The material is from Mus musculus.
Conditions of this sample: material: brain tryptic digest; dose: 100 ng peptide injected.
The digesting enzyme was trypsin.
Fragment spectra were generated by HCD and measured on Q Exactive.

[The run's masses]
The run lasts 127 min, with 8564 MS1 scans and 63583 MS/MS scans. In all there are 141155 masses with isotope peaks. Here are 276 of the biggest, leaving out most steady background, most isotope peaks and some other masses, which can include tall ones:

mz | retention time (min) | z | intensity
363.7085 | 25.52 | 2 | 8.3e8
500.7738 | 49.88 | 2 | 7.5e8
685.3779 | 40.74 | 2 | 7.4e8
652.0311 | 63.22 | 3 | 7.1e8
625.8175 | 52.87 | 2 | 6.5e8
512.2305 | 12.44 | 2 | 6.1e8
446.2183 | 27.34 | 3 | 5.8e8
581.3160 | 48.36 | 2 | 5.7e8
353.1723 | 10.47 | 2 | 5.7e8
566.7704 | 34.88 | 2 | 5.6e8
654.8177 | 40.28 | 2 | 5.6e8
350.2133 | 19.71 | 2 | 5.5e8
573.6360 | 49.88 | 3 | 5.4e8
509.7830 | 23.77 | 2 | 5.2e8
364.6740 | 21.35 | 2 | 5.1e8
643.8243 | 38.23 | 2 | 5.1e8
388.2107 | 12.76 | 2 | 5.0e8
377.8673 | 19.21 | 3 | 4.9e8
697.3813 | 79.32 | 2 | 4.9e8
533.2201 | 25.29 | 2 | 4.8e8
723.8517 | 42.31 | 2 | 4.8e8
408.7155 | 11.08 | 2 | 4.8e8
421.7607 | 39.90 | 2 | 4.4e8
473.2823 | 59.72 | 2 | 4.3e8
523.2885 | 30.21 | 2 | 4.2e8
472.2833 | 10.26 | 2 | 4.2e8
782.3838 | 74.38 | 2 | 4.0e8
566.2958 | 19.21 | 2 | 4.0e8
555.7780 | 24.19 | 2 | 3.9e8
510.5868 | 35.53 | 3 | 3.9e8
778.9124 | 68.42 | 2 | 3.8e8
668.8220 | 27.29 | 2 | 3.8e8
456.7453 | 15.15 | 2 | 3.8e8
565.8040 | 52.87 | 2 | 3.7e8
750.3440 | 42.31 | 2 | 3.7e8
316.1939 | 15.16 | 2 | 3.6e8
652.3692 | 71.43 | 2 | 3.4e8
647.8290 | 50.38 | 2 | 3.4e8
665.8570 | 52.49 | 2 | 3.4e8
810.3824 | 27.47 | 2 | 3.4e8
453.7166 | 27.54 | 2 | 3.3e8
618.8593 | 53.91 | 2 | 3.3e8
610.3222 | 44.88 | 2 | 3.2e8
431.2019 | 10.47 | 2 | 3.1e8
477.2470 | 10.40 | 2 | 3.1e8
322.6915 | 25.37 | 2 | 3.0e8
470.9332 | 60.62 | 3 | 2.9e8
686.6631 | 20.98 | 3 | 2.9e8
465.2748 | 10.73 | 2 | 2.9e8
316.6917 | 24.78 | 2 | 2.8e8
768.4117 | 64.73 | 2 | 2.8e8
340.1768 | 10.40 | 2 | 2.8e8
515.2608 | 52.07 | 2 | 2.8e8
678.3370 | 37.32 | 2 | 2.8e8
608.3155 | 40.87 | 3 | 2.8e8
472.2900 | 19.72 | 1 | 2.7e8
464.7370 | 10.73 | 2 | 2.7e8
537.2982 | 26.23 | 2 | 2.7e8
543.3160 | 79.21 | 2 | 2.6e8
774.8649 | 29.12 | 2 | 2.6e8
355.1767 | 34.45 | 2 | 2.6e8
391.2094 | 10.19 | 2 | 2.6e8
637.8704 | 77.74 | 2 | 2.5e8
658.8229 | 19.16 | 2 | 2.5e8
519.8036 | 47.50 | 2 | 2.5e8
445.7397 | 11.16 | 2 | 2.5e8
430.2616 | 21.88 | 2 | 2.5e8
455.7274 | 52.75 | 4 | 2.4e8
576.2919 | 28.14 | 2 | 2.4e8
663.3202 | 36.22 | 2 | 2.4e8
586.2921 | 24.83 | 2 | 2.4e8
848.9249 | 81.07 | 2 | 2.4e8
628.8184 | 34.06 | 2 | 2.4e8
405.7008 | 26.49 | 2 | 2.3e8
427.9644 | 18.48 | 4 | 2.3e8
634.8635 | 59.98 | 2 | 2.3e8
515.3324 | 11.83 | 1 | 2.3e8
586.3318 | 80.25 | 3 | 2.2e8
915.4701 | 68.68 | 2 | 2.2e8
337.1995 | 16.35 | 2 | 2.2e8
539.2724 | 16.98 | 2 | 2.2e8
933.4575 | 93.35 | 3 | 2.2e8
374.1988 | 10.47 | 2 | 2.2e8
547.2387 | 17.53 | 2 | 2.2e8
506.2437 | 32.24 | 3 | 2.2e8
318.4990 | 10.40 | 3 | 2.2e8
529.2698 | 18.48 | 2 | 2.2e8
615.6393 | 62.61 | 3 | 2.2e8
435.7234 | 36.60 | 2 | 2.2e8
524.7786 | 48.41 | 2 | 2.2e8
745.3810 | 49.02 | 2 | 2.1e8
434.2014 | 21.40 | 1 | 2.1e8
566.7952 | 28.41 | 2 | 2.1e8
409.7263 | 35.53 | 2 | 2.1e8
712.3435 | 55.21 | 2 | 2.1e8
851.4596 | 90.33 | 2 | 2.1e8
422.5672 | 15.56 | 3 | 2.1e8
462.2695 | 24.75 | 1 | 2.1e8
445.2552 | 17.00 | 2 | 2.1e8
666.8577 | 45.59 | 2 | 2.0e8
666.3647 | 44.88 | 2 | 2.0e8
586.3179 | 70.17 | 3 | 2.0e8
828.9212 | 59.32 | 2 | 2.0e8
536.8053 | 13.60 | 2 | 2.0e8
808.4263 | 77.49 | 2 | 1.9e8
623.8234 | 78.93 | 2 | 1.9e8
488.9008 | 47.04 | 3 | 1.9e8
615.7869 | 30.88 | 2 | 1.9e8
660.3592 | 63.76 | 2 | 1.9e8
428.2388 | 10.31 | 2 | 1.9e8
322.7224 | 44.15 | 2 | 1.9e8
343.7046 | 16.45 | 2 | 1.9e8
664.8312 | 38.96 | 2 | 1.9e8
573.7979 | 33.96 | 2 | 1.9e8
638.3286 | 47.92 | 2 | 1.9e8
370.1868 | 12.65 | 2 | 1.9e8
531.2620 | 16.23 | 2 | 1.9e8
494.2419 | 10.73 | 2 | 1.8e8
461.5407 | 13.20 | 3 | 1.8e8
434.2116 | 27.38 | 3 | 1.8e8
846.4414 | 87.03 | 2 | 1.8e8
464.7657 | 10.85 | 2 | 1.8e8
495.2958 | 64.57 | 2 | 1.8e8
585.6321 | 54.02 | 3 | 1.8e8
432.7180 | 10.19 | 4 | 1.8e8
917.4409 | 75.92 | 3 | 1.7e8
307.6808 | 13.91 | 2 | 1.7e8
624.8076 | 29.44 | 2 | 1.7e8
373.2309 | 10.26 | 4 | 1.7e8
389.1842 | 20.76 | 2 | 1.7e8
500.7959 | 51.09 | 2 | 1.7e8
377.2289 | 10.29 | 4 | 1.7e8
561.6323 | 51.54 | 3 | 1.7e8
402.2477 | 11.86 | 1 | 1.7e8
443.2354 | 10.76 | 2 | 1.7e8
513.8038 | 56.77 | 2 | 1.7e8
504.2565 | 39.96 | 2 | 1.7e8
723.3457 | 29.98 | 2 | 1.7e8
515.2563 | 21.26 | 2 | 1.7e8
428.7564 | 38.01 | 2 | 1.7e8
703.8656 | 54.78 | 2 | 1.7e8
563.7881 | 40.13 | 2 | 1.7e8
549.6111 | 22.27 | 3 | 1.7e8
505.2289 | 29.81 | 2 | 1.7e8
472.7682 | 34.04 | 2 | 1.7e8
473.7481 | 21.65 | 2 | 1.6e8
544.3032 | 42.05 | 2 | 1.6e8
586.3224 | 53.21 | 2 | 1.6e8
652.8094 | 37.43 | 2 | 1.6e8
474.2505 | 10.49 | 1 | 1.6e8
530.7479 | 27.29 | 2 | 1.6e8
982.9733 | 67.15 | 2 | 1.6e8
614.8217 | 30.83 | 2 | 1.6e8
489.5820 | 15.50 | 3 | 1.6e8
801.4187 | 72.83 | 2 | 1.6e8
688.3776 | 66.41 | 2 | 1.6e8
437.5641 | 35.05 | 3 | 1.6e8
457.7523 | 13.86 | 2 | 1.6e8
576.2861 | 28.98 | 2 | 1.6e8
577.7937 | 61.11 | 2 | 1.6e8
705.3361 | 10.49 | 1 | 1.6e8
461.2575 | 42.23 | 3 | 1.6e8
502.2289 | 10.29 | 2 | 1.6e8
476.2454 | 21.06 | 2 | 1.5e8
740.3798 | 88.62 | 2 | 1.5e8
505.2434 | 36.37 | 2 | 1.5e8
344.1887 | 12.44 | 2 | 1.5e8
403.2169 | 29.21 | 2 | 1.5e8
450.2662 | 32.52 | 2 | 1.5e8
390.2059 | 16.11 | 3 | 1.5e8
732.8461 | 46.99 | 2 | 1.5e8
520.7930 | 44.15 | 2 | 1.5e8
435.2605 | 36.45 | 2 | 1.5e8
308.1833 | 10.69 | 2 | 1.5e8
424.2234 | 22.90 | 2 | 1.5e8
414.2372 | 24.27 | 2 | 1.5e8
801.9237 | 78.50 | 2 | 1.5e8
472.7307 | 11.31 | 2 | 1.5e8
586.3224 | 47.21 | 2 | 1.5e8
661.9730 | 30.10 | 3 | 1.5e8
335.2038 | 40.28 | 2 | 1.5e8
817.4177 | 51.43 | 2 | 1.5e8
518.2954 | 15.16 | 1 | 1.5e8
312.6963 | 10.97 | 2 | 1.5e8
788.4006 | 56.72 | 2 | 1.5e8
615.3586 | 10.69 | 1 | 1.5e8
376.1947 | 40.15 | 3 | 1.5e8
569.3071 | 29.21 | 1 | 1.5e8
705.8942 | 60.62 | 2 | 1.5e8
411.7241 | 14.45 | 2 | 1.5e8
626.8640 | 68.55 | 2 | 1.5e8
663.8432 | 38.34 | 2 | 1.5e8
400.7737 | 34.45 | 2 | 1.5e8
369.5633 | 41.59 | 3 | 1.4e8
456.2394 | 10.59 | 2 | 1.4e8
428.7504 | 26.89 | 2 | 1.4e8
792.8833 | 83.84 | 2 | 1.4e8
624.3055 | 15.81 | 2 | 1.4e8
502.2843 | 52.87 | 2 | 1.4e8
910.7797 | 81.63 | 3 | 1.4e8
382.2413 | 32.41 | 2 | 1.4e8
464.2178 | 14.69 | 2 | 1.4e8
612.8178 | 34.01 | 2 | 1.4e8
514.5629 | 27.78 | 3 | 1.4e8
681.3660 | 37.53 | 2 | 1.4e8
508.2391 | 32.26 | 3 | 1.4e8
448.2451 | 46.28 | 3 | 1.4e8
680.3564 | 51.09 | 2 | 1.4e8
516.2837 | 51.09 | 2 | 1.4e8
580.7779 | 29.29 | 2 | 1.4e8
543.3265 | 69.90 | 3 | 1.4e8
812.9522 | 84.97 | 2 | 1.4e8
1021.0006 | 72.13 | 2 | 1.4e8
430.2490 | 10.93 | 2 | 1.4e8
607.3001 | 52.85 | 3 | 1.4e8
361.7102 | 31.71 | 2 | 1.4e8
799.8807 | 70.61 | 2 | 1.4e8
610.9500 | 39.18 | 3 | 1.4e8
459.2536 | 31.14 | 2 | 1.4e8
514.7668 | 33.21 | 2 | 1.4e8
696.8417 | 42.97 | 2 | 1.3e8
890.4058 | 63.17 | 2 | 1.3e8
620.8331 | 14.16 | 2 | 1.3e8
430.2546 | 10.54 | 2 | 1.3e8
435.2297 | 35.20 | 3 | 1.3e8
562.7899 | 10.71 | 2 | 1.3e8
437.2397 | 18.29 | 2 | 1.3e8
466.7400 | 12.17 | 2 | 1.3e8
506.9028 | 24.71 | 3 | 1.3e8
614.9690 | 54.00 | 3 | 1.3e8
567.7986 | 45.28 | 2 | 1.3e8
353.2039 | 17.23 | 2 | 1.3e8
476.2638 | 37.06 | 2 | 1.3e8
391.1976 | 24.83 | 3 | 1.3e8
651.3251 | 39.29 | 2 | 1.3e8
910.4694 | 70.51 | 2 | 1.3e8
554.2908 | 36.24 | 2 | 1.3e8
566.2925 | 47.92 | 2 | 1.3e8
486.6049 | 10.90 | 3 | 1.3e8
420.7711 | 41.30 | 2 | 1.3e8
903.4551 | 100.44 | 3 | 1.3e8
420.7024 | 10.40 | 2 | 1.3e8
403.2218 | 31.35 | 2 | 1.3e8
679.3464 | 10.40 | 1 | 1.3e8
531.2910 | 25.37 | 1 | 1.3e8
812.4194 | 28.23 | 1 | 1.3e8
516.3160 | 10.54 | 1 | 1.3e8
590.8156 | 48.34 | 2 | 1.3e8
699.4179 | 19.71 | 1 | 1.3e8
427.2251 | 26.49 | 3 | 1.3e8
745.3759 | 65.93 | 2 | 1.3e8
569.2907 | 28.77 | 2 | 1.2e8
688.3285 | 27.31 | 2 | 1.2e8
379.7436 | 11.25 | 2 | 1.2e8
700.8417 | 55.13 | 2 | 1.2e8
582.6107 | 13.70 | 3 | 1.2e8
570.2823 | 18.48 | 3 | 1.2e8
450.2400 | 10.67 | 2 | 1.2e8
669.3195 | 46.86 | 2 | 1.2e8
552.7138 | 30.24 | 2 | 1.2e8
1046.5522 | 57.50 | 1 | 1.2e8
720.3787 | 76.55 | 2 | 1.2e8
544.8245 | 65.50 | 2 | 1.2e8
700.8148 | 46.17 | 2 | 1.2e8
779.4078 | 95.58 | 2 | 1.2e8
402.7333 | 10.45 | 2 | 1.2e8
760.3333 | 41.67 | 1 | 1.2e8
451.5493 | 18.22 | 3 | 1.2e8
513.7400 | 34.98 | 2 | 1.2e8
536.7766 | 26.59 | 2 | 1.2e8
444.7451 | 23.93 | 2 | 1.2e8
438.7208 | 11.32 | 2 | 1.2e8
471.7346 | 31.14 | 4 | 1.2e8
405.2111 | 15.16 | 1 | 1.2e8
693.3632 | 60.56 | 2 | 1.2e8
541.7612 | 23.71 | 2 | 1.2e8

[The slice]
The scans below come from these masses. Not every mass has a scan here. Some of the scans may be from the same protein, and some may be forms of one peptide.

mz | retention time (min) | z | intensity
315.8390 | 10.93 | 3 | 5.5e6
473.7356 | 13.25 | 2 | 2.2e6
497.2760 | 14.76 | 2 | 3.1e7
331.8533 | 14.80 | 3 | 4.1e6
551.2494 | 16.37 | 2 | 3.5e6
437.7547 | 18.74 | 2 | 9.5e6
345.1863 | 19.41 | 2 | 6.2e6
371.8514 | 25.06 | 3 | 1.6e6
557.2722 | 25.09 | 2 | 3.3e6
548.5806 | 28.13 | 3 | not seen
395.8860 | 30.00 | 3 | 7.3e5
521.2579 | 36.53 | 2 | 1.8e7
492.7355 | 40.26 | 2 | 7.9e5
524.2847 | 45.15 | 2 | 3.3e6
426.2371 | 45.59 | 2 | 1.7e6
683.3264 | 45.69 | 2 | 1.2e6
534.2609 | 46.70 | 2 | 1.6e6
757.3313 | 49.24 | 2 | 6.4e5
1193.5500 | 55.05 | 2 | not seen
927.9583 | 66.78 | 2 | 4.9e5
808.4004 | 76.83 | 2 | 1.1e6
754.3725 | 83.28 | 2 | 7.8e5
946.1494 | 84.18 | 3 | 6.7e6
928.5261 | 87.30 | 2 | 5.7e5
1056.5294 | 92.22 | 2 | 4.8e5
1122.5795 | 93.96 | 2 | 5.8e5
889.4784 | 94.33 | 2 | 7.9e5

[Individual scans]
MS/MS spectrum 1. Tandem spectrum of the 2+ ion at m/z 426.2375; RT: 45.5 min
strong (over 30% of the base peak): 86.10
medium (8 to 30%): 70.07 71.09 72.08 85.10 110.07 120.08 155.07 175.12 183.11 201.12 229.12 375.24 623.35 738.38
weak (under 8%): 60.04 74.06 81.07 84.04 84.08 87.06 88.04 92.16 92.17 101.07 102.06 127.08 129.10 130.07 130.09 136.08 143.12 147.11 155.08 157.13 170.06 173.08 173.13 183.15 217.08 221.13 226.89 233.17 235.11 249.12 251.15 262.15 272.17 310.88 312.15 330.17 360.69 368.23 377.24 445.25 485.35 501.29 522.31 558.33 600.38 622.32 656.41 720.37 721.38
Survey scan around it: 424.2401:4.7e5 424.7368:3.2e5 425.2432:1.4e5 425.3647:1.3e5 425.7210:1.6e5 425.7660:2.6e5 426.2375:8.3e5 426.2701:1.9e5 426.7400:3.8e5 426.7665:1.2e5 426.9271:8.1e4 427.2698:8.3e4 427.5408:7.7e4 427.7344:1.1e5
Marked peaks: 175.12 y1 | 262.15 y2 | 375.24 y3 | 522.31 y4 | 623.35 y5 | 738.38 y6 | 229.12 b2 | 330.17 b3 | 720.37 y6-H2O | 360.69 y6-H2O²⁺ | 312.15 b3-H2O | 201.12 a2 | 217.08 internal DT | 221.13 internal TF-CO | 249.12 internal TF | 60.04 Imm-S | 74.06 Imm-T | 86.10 Imm-L/I | 88.04 Imm-D | 120.08 Imm-F
Candidate sequences:
- LDTFLSR, very strong
From: Inositol polyphosphate 1-phosphatase (Inpp1, P49442)

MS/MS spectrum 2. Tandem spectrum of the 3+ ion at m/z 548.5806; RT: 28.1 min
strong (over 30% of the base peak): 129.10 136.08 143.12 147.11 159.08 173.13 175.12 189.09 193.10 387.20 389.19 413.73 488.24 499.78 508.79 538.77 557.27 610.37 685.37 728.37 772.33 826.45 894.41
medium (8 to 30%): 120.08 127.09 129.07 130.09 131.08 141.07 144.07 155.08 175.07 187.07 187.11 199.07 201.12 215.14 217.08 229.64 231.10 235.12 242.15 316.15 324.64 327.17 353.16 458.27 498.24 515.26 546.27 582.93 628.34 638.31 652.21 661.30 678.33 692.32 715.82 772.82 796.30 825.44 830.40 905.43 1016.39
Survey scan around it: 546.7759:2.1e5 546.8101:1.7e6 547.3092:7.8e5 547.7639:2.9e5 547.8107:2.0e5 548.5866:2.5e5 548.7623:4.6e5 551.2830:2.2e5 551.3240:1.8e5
Marked peaks: 175.12 y1 | 387.20 y3 | 515.26 y4 | 628.34 y5 | 685.37 y6 | 905.43 y8 | 353.16 b3 | 796.30 b7 | 1016.39 b9 | 498.24 y4-NH3 | 136.08 Imm-Y
Candidate sequences:
- HSQPEC(+57.02)GYGLQPDR, very strong
From: Glycerophosphocholine phosphodiesterase GPCPD1 (Gpcpd1, Q8C0L9)

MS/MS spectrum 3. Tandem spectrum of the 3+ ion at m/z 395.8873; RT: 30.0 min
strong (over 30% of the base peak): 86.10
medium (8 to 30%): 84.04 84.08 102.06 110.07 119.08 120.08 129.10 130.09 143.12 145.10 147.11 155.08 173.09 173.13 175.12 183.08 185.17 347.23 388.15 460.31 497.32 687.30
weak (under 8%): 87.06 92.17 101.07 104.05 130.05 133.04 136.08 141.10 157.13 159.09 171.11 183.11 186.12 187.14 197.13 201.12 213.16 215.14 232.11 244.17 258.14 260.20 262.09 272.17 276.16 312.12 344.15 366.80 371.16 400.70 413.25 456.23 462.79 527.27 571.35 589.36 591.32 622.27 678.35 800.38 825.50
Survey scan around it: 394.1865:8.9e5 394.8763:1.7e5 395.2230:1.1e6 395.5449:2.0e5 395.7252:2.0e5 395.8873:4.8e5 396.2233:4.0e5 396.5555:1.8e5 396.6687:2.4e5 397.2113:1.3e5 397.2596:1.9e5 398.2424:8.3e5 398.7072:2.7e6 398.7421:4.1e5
Marked peaks: 175.12 y1 | 272.17 y2 | 497.32 y4 | 825.50 y7 | 413.25 y7²⁺ | 462.79 y8²⁺ | 262.09 b2 | 84.08 Imm-K-NH3 | 86.10 Imm-L/I | 87.06 Imm-N | 133.04 Imm-C(cam)
Candidate sequences:
- TC(+57.02)VTNLPKPR, weak
From: Disco-interacting protein 2 homolog B (Dip2b, Q3UH60) (or a close relative), if the peptide is right

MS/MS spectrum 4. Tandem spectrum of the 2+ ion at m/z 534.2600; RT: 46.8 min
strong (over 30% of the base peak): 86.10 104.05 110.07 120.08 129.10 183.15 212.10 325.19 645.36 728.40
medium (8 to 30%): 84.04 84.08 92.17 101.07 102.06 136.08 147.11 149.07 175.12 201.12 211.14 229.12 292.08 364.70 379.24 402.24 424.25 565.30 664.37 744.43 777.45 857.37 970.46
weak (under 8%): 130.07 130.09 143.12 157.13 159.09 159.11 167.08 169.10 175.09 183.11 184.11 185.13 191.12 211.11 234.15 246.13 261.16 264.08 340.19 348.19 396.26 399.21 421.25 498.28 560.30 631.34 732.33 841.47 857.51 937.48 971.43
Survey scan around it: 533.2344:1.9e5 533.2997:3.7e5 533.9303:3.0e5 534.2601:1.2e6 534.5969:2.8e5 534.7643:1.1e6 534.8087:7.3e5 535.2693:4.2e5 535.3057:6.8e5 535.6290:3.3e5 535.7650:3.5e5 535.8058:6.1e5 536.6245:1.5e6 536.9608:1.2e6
Marked peaks: 175.12 y1 | 857.37 y6 | 211.14 b2 | 340.19 b3 | 421.25 b4-H2O | 183.15 a2 | 84.04 Imm-E-H2O | 86.10 Imm-L/I | 102.06 Imm-E | 104.05 Imm-M | 136.08 Imm-Y
Candidate sequences:
- PIEVC(+57.02)MYR, weak
From: Fibroblast growth factor 12 (Fgf12, P61329), if the peptide is right

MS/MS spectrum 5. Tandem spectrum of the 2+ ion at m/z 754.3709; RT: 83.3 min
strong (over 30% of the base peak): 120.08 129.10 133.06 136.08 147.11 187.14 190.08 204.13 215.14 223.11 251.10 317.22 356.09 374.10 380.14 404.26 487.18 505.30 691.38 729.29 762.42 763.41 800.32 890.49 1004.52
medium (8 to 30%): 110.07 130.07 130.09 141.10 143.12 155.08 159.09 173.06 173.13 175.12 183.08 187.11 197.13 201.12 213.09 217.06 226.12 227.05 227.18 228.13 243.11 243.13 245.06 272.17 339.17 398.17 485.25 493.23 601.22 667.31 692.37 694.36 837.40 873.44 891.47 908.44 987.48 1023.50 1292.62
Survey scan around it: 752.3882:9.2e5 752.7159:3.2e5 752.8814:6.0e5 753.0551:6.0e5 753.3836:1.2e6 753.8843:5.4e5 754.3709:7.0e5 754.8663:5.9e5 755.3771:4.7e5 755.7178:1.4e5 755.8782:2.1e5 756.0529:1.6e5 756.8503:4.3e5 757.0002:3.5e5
Marked peaks: 147.11 y1 | 204.13 y2 | 317.22 y3 | 404.26 y4 | 505.30 y5 | 691.38 y6 | 762.42 y7 | 1004.52 y9 | 129.10 y1-H2O | 130.09 y1-NH3 | 187.11 y2-NH3 | 873.44 y8-NH3 | 987.48 y9-NH3 | 729.29 b6-NH3 | 800.32 b7-NH3 | 159.09 Imm-W
Candidate sequences:
- C(+57.02)TELNQAWTSLGK, very strong
From: Spectrin alpha chain, non-erythrocytic 1 (Sptan1, P16546)

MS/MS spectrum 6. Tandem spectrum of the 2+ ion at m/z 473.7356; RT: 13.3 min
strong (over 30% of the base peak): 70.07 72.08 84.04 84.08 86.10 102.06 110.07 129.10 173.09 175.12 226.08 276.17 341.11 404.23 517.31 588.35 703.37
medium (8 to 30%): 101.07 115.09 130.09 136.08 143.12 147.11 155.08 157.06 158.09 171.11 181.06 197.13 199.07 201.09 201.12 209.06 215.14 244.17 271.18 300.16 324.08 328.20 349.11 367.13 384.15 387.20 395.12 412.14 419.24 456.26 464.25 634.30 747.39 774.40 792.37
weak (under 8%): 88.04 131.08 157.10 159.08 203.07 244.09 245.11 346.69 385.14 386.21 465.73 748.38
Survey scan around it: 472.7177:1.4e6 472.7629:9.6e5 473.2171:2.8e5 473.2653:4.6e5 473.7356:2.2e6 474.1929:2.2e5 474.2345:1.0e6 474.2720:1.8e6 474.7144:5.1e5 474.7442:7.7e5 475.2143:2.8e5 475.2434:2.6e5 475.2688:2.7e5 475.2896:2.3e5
Marked peaks: 175.12 y1 | 276.17 y2 | 404.23 y3 | 517.31 y4 | 588.35 y5 | 703.37 y6 | 244.09 b2 | 158.09 y1-NH3 | 386.21 y3-H2O | 387.20 y3-NH3 | 226.08 b2-H2O | 341.11 b3-H2O | 412.14 b4-H2O | 102.06 a1 | 300.16 internal DAI | 84.04 Imm-E-H2O | 86.10 Imm-L/I | 88.04 Imm-D | 101.07 Imm-Q
Candidate sequences:
- ENDAIQTR, very strong
From: Rho-associated protein kinase 2 (Rock2, P70336)

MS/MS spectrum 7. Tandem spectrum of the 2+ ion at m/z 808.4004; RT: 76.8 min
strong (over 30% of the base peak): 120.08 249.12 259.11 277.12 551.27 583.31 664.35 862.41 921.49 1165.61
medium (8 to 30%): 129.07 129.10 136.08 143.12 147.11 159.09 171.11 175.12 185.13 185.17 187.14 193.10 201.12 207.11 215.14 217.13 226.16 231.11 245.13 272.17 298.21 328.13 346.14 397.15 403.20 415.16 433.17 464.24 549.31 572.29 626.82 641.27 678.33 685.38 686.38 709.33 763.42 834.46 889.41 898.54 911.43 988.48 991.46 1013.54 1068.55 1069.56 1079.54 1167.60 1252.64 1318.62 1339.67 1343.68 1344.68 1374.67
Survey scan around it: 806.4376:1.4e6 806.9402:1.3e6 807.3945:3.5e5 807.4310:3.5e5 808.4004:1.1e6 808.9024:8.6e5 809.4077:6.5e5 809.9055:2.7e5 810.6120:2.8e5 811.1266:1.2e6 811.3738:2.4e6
Marked peaks: 147.11 y1 | 464.24 y4 | 551.27 y5 | 664.35 y6 | 763.42 y7 | 834.46 y8 | 921.49 y9 | 1068.55 y10 | 1165.61 y11 | 583.31 y11²⁺ | 1252.64 y12 | 626.82 y12²⁺ | 1339.67 y13 | 277.12 b2 | 129.10 y1-H2O | 259.11 b2-H2O | 346.14 b3-H2O | 433.17 b4-H2O | 249.12 a2 | 143.12 internal AV-CO | 171.11 internal AV | 201.12 internal IS | 217.13 internal PF-CO | 245.13 internal PF | 403.20 internal PFSA | 120.08 Imm-F | 1069.56 y10 isotope
Candidate sequences:
- EFSSPFSAVISTSEK, very strong
From: Inositol polyphosphate 1-phosphatase (Inpp1, P49442)

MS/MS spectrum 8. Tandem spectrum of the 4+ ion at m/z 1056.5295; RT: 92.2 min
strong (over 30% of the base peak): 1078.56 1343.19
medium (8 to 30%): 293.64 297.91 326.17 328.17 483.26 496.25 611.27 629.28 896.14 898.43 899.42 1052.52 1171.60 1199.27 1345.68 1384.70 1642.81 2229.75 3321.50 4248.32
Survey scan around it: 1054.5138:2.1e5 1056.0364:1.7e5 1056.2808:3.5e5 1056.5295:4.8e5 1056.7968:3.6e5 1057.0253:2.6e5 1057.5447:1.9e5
Marked peaks: 1345.68 y12 | 1078.56 y20²⁺ | 1171.60 y22²⁺ | 1384.70 y26²⁺ | 629.28 b6 | 898.43 b9 | 611.27 b6-H2O | 326.17 internal PEV | 328.17 internal PMV
Candidate sequences:
- DEPSSLPATPEVTEPMVVSVPSLESPSLPESSPNHILHSK isolated at M+2, weak
From: Capping protein inhibiting regulator of actin like (Cracdl, E9Q3M9), if the peptide is right

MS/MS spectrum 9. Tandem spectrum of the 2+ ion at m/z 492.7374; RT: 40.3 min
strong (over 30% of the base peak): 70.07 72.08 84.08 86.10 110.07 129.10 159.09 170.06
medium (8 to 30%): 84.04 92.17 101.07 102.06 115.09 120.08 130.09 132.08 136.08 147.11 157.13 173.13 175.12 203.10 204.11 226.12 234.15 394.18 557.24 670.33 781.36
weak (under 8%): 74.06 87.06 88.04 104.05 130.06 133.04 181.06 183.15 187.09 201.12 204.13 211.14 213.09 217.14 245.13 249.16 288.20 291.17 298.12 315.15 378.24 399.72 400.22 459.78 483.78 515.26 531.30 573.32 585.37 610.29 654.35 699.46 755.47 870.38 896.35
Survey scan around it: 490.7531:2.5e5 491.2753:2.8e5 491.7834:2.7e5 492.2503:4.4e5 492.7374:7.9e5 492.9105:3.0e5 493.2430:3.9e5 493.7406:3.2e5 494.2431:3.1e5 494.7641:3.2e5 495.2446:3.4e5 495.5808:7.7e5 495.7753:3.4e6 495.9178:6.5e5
Marked peaks: 147.11 y1 | 234.15 y2 | 394.18 y3 | 557.24 y4 | 670.33 y5 | 315.15 b2 | 129.10 y1-H2O | 130.09 y1-NH3 | 781.36 y6-NH3 | 298.12 b2-NH3 | 84.04 Imm-Q-NH3 | 84.08 Imm-K-NH3 | 86.10 Imm-L/I | 101.07 Imm-Q | 133.04 Imm-C(cam) | 136.08 Imm-Y | 159.09 Imm-W
Candidate sequences:
- WQIYC(+57.02)SK, very strong
From: Disheveled-associated activator of morphogenesis 2 (Daam2, Q80U19) (or a close relative)

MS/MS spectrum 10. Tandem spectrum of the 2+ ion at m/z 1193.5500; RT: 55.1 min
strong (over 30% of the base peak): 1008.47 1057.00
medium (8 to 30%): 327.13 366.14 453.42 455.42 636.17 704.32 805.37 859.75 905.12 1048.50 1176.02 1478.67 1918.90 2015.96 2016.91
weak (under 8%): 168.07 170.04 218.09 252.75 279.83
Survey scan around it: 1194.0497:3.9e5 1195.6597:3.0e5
Marked peaks: 704.32 y6 | 805.37 y7 | 1478.67 y13 | 1918.90 y17 | 2015.96 y18 | 1008.47 y18²⁺ | 1057.00 y19²⁺ | 1048.50 y19-NH3²⁺
Candidate sequences:
- GDTPPPETITDTNLETPSDTER, strong
From: Capping protein inhibiting regulator of actin like (Cracdl, E9Q3M9)

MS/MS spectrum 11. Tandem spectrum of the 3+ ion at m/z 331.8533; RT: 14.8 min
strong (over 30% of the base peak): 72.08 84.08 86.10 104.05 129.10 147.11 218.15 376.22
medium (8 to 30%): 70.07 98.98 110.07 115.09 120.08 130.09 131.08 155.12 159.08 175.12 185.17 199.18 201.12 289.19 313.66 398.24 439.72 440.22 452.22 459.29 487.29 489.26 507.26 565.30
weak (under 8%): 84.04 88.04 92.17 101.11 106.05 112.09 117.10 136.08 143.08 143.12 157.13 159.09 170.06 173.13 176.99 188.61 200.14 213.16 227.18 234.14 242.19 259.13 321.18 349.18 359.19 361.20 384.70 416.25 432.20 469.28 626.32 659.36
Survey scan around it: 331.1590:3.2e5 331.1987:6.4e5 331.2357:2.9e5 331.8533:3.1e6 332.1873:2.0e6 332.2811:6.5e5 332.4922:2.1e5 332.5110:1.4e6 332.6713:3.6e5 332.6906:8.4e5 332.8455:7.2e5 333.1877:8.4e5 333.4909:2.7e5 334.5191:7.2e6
Marked peaks: 147.11 y1 | 218.15 y2 | 289.19 y3 | 376.22 y4 | 188.61 y4²⁺ | 507.26 y5 | 242.19 b2 | 416.25 b4 | 487.29 b5 | 129.10 y1-H2O | 130.09 y1-NH3 | 200.14 y2-H2O | 201.12 y2-NH3 | 359.19 y4-NH3 | 398.24 b4-H2O | 469.28 b5-H2O | 101.11 a1 | 459.29 a5 | 115.09 internal AA-CO | 131.08 internal SA-CO | 143.08 internal AA | 159.08 internal SA | 84.08 Imm-K-NH3 | 86.10 Imm-L/I | 104.05 Imm-M
Candidate sequences:
- KLSSAMSAAK, very strong
From: Malate dehydrogenase, cytoplasmic (Mdh1, P14152)

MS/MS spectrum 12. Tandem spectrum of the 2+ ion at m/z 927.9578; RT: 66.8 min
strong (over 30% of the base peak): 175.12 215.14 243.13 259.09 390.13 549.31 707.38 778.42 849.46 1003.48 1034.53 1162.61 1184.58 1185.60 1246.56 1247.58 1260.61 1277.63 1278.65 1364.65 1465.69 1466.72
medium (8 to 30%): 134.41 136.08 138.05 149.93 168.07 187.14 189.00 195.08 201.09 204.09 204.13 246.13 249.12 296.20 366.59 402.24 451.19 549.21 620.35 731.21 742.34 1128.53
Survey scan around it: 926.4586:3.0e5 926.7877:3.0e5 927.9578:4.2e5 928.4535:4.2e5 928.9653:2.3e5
Marked peaks: 175.12 y1 | 402.24 y3 | 549.31 y4 | 620.35 y5 | 707.38 y6 | 778.42 y7 | 849.46 y8 | 1034.53 y10 | 1162.61 y11 | 1277.63 y12 | 1364.65 y13 | 1465.69 y14 | 243.13 b2 | 1260.61 y12-NH3 | 215.14 a2 | 249.12 internal FT
Candidate sequences:
- IEFTSDQGQAASAFNIR, very strong
From: Seizure 6-like protein (Sez6l, Q6P1D5)

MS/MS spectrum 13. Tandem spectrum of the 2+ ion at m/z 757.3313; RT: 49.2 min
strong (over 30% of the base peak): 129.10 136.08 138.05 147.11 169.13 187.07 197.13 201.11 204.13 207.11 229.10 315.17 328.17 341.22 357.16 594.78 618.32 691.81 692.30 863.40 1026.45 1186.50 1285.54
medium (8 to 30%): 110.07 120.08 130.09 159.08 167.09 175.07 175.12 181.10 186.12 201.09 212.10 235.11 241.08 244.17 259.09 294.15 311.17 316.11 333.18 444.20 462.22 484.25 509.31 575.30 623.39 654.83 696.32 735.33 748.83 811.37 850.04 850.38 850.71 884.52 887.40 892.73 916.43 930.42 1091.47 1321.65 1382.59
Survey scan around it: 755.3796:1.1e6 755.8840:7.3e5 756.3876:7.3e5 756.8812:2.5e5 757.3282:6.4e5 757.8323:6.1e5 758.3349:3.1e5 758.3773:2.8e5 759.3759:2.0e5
Marked peaks: 147.11 y1 | 204.13 y2 | 333.18 y3 | 462.22 y4 | 575.30 y5 | 735.33 y6 | 863.40 y7 | 1026.45 y8 | 1186.50 y9 | 1285.54 y10 | 1382.59 y11 | 691.81 y11²⁺ | 229.10 b2 | 328.17 b3 | 129.10 y1-H2O | 130.09 y1-NH3 | 186.12 y2-H2O | 315.17 y3-H2O | 444.20 y4-H2O | 201.11 a2 | 748.83 precursor-NH3²⁺ | 159.08 internal EG-CO | 169.13 internal PV-CO | 187.07 internal EG | 197.13 internal PV | 241.08 internal EE-H2O | 259.09 internal EE | 316.11 internal EEG | 357.16 internal PVC(+57.02) | 136.08 Imm-Y
Candidate sequences:
- MPVC(+57.02)YQC(+57.02)LEEGK, very strong
From: E3 ubiquitin-protein ligase TRIM9 (Trim9, Q8C7M3)

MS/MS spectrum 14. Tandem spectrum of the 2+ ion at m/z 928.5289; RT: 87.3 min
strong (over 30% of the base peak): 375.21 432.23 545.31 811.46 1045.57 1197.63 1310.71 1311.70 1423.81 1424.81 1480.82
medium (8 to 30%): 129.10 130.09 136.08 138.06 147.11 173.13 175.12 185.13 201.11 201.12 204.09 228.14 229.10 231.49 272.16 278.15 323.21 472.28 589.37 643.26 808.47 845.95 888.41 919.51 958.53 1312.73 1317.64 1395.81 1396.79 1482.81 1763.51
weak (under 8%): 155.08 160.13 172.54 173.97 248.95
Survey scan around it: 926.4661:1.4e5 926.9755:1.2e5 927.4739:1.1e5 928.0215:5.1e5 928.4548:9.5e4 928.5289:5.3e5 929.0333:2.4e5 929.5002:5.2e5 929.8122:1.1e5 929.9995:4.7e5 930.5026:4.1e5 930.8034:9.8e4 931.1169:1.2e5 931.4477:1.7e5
Marked peaks: none made
Candidate sequences: unidentified

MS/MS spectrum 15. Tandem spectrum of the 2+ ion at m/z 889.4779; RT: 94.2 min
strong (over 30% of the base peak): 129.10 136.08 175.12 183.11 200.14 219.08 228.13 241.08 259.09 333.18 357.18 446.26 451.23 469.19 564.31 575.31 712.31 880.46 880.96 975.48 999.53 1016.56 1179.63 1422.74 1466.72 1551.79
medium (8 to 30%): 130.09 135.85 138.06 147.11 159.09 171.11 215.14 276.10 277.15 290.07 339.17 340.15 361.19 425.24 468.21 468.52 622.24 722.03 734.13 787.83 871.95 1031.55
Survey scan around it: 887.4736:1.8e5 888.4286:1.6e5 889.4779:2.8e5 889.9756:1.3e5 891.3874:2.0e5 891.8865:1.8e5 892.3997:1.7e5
Marked peaks: 147.11 y1 | 333.18 y3 | 446.26 y4 | 575.31 y5 | 1016.56 y9 | 1179.63 y10 | 228.13 b2 | 357.18 b3 | 129.10 y1-H2O | 130.09 y1-NH3 | 999.53 y9-NH3 | 339.17 b3-H2O | 340.15 b3-NH3 | 468.21 b4-H2O | 469.19 b4-NH3 | 200.14 a2 | 880.46 precursor-H2O²⁺ | 880.96 precursor-NH3²⁺ | 171.11 internal LG | 241.08 internal EE-H2O | 259.09 internal EE | 277.15 internal LY | 136.08 Imm-Y
Candidate sequences:
- QVEELYQSLLELGEK, very strong
From: Spectrin alpha chain, non-erythrocytic 1 (Sptan1, P16546)

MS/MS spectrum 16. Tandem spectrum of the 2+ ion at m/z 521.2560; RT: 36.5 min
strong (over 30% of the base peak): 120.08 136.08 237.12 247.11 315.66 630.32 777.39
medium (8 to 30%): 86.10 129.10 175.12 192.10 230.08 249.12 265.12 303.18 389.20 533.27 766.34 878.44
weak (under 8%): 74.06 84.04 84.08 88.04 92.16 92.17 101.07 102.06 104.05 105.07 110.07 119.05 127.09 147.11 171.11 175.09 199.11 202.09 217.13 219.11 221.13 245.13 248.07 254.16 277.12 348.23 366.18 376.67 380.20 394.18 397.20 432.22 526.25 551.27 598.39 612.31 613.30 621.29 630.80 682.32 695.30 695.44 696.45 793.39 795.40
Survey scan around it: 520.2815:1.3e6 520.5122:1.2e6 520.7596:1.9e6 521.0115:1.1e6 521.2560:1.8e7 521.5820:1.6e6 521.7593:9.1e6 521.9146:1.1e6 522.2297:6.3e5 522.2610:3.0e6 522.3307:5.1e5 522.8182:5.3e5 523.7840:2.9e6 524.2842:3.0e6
Marked peaks: 175.12 y1 | 303.18 y2 | 432.22 y3 | 533.27 y4 | 630.32 y5 | 315.66 y5²⁺ | 777.39 y6 | 389.20 y6²⁺ | 878.44 y7 | 265.12 b2 | 612.31 y5-H2O | 613.30 y5-NH3 | 247.11 b2-H2O | 394.18 b3-H2O | 237.12 a2 | 171.11 internal PT-CO | 199.11 internal PT | 217.13 internal FP-CO | 221.13 internal TF-CO | 245.13 internal FP | 249.12 internal TF | 74.06 Imm-T | 84.04 Imm-E-H2O | 101.07 Imm-Q | 102.06 Imm-E | 120.08 Imm-F | 136.08 Imm-Y
Candidate sequences:
- YTFPTEQR, very strong
From: Guanine deaminase (Gda, Q9R111)

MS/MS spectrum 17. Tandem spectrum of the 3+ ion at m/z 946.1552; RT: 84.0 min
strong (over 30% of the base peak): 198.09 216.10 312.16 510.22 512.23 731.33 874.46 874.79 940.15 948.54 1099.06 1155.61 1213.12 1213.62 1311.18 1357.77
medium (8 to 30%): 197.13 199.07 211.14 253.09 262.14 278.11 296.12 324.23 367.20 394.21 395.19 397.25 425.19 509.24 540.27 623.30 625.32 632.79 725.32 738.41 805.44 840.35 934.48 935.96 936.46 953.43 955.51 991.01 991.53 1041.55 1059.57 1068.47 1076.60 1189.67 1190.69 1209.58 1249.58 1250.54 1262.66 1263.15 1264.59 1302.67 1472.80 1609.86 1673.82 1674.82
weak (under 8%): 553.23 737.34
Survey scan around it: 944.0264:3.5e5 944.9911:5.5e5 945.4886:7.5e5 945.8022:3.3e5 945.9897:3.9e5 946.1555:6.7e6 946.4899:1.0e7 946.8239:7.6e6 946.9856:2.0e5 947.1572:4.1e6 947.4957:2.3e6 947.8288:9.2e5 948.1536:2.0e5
Marked peaks: 262.14 y2 | 512.23 y4 | 625.32 y5 | 738.41 y6 | 948.54 y8 | 1076.60 y9 | 1189.67 y10 | 1357.77 y12 | 1472.80 y13 | 1609.86 y14 | 805.44 y14²⁺ | 955.51 y17²⁺ | 1041.55 y19²⁺ | 1099.06 y20²⁺ | 1155.61 y21²⁺ | 1213.12 y22²⁺ | 1262.66 y23²⁺ | 1311.18 y24²⁺ | 874.46 y24³⁺ | 216.10 b2 | 1059.57 y9-NH3 | 1302.67 y24-NH3²⁺ | 198.09 b2-H2O | 199.07 b2-NH3 | 296.12 b3-NH3 | 394.21 b4-H2O | 395.19 b4-NH3 | 509.24 b5-H2O | 510.22 b5-NH3 | 623.30 b6-NH3 | 737.34 b7-H2O | 1209.58 b12-H2O | 731.33 b14-H2O²⁺ | 935.96 b18-H2O²⁺ | 940.15 precursor-H2O³⁺ | 197.13 internal PV | 211.14 internal PL | 253.09 internal HD | 312.16 internal PVD | 324.23 internal PLL | 540.27 internal PVDID | 874.79 y24³⁺ isotope | 936.46 b18-H2O²⁺ isotope | 1213.62 y22²⁺ isotope
Candidate sequences:
- QSPVDIDTATAQHDPALQPLLISYDK, very strong
From: Carbonic anhydrase 2 (Ca2, P00920)

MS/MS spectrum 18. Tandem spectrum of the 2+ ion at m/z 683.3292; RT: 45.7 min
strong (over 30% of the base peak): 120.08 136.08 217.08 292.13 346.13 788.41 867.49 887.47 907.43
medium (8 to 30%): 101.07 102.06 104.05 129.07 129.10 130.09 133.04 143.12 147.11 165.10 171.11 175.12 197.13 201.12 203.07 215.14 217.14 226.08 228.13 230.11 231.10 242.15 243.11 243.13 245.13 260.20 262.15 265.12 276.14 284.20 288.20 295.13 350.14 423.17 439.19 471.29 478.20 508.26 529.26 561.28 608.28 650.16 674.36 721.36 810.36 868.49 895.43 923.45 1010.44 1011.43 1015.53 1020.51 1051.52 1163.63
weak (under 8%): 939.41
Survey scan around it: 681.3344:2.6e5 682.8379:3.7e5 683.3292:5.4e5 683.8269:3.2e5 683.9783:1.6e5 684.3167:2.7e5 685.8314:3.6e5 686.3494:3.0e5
Marked peaks: 175.12 y1 | 262.15 y2 | 608.28 y5 | 721.36 y6 | 907.43 y8 | 217.08 b2 | 346.13 b3 | 102.06 Imm-E | 133.04 Imm-C(cam)
Candidate sequences:
- TDEIGEIC(+57.02)VSSR, very strong
From: Disco-interacting protein 2 homolog B (Dip2b, Q3UH60)

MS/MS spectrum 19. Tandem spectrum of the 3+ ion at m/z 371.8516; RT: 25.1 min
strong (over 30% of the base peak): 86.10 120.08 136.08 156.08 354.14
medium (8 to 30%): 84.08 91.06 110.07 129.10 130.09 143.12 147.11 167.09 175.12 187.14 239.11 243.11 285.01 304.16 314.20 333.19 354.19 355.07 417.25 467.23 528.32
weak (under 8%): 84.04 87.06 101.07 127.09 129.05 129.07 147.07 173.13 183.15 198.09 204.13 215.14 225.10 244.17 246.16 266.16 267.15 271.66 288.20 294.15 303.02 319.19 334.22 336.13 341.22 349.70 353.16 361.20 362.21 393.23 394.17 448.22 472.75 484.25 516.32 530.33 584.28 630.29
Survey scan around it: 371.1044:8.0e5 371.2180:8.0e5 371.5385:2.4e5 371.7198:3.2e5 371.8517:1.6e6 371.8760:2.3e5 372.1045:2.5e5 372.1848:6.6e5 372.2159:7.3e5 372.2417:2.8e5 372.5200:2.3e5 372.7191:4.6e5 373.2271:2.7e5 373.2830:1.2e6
Marked peaks: 156.08 y1 | 243.11 y2 | 484.25 y4 | 239.11 b2 | 354.14 b3 | 467.23 b4 | 630.29 b5 | 225.10 y2-H2O | 353.16 y3-H2O | 336.13 b3-H2O | 84.04 Imm-Q-NH3 | 86.10 Imm-L/I | 101.07 Imm-Q | 110.07 Imm-H | 136.08 Imm-Y
Candidate sequences:
- THDLYIQSH, very strong
From: Guanine deaminase (Gda, Q9R111)

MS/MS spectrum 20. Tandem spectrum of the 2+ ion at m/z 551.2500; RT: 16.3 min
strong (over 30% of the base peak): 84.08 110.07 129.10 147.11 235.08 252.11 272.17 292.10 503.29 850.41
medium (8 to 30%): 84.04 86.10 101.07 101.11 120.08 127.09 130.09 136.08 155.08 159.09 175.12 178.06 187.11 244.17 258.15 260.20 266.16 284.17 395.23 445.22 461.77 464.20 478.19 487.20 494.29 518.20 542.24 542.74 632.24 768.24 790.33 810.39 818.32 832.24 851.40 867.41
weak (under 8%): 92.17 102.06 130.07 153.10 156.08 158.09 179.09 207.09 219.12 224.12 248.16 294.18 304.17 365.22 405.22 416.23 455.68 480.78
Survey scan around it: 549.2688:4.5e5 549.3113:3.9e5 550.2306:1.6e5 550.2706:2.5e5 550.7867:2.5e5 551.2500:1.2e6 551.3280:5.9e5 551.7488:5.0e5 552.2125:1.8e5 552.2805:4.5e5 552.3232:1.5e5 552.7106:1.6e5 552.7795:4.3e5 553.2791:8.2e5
Marked peaks: 147.11 y1 | 284.17 y2 | 810.39 y6 | 867.41 y7 | 235.08 b2 | 292.10 b3 | 518.20 b5 | 632.24 b6 | 818.32 b7 | 478.19 b8²⁺ | 129.10 y1-H2O | 130.09 y1-NH3 | 266.16 y2-H2O | 207.09 a2 | 790.33 a7 | 542.24 precursor-H2O²⁺ | 542.74 precursor-NH3²⁺ | 84.04 Imm-E-H2O | 84.08 Imm-K-NH3 | 101.11 Imm-K | 102.06 Imm-E | 110.07 Imm-H | 159.09 Imm-W
Candidate sequences:
- HN(-17.03)GPENWHK, moderate
From: Carbonic anhydrase 2 (Ca2, P00920), if the peptide is right

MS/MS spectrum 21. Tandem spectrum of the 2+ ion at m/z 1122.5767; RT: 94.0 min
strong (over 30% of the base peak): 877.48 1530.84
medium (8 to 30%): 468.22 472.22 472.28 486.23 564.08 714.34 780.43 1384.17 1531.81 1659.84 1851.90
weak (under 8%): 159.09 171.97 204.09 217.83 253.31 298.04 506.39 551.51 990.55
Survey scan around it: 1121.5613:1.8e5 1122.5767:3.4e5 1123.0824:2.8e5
Marked peaks: 472.28 y4 | 780.43 y7 | 877.48 y8 | 990.55 y9 | 1530.84 y14 | 1659.84 y15 | 486.23 b4 | 714.34 b6 | 468.22 b4-H2O | 472.22 internal WGVE | 159.09 Imm-W
Candidate sequences:
- EIWGVEPSDLQIPPPNLPKD, strong
From: Glycogen phosphorylase, brain form (Pygb, Q8CI94)

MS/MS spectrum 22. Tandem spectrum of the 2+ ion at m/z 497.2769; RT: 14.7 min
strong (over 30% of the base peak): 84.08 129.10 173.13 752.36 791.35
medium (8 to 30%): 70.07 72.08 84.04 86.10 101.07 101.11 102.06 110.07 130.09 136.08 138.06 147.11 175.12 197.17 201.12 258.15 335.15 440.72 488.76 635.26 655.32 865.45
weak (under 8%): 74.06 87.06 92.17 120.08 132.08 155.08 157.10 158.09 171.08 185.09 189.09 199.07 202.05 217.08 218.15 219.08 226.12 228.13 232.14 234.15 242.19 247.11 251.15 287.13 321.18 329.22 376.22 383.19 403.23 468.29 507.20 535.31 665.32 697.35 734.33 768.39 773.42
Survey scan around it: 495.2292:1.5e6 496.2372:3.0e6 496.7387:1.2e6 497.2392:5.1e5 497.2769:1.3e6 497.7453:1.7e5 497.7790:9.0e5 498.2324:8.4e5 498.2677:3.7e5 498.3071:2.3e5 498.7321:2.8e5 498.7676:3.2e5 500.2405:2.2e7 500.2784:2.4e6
Same neutral mass as scan 11, at another charge and at about the same time. Recurring here: scan 11's b2, y1, y2 and y4.
Marked peaks: 147.11 y1 | 218.15 y2 | 376.22 y4 | 752.36 y8 | 865.45 y9 | 242.19 b2 | 329.22 b3 | 129.10 y1-H2O | 130.09 y1-NH3 | 201.12 y2-NH3 | 101.11 a1 | 488.76 precursor-NH3²⁺ | 84.08 Imm-K-NH3 | 86.10 Imm-L/I
Candidate sequences:
- KLSSAMSAAK, very strong
From: Malate dehydrogenase, cytoplasmic (Mdh1, P14152)

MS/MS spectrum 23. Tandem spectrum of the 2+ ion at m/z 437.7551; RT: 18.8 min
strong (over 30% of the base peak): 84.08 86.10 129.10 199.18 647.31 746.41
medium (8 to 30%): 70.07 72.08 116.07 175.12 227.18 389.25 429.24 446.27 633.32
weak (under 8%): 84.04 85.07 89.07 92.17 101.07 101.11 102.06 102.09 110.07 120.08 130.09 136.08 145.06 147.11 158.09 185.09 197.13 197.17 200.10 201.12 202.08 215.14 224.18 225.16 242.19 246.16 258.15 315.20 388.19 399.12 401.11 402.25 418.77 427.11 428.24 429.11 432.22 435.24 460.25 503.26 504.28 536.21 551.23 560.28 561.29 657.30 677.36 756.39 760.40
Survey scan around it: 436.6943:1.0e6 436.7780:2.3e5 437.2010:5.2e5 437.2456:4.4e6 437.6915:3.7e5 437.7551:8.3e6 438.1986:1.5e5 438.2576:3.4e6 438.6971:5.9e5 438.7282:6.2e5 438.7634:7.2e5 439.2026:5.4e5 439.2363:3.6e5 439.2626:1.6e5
Marked peaks: 175.12 y1 | 389.25 y3 | 504.28 y4 | 633.32 y5 | 746.41 y6 | 242.19 b2 | 158.09 y1-NH3 | 224.18 b2-H2O | 225.16 b2-NH3 | 101.11 a1 | 429.24 precursor-NH3²⁺ | 84.04 Imm-E-H2O | 84.08 Imm-K-NH3 | 86.10 Imm-L/I | 102.06 Imm-E
Candidate sequences:
- KLEDTIR, very strong
From: Calcium-dependent secretion activator 1 (Cadps, Q80TJ1)

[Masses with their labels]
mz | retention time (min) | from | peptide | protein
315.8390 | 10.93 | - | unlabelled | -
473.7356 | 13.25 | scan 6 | ENDAIQTR | Rock2
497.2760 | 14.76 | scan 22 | KLSSAMSAAK | Mdh1
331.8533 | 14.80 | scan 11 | KLSSAMSAAK | Mdh1
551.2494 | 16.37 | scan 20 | HN(-17.03)GPENWHK (uncertain) | Ca2, if the peptide is right
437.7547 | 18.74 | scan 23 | KLEDTIR | Cadps
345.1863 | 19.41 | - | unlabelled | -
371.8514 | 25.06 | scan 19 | THDLYIQSH | Gda
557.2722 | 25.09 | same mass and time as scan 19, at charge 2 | THDLYIQSH | Gda
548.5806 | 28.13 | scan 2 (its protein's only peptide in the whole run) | HSQPEC(+57.02)GYGLQPDR | Gpcpd1 (rests on one peptide)
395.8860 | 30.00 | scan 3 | TC(+57.02)VTNLPKPR (uncertain) | Dip2b (or a close relative), if the peptide is right
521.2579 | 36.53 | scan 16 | YTFPTEQR | Gda
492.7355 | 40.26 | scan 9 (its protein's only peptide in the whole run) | WQIYC(+57.02)SK | Daam2 (or a close relative) (rests on one peptide)
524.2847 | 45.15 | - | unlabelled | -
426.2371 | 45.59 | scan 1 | LDTFLSR | Inpp1
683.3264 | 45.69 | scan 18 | TDEIGEIC(+57.02)VSSR | Dip2b
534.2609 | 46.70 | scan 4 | PIEVC(+57.02)MYR (only a guess) | Fgf12, if the peptide is right
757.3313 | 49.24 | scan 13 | MPVC(+57.02)YQC(+57.02)LEEGK | Trim9
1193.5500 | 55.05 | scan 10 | GDTPPPETITDTNLETPSDTER | Cracdl
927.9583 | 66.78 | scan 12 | IEFTSDQGQAASAFNIR | Sez6l
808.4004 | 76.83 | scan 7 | EFSSPFSAVISTSEK | Inpp1
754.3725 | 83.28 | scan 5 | C(+57.02)TELNQAWTSLGK | Sptan1
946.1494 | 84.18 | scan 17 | QSPVDIDTATAQHDPALQPLLISYDK | Ca2
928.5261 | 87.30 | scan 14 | unlabelled | -
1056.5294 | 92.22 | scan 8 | DEPSSLPATPEVTEPMVVSVPSLESPSLPESSPNHILHSK isolated at M+2 (uncertain) | Cracdl, if the peptide is right
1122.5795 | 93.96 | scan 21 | EIWGVEPSDLQIPPPNLPKD | Pygb
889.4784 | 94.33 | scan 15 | QVEELYQSLLELGEK | Sptan1

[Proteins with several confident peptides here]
- Scans 1 and 7: 2 peptides of Inositol polyphosphate 1-phosphatase (Inpp1, P49442). These scans cover residues 252-266 and 378-384 of its 396 residues.
- Scans 5 and 15: 2 peptides of Spectrin alpha chain, non-erythrocytic 1 (Sptan1, P16546). These scans cover residues 1068-1082 and 1314-1326 of its 2472 residues.
- Scans 16 and 19: 2 peptides of Guanine deaminase (Gda, Q9R111). These scans cover residues 106-113 and 232-240 of its 454 residues.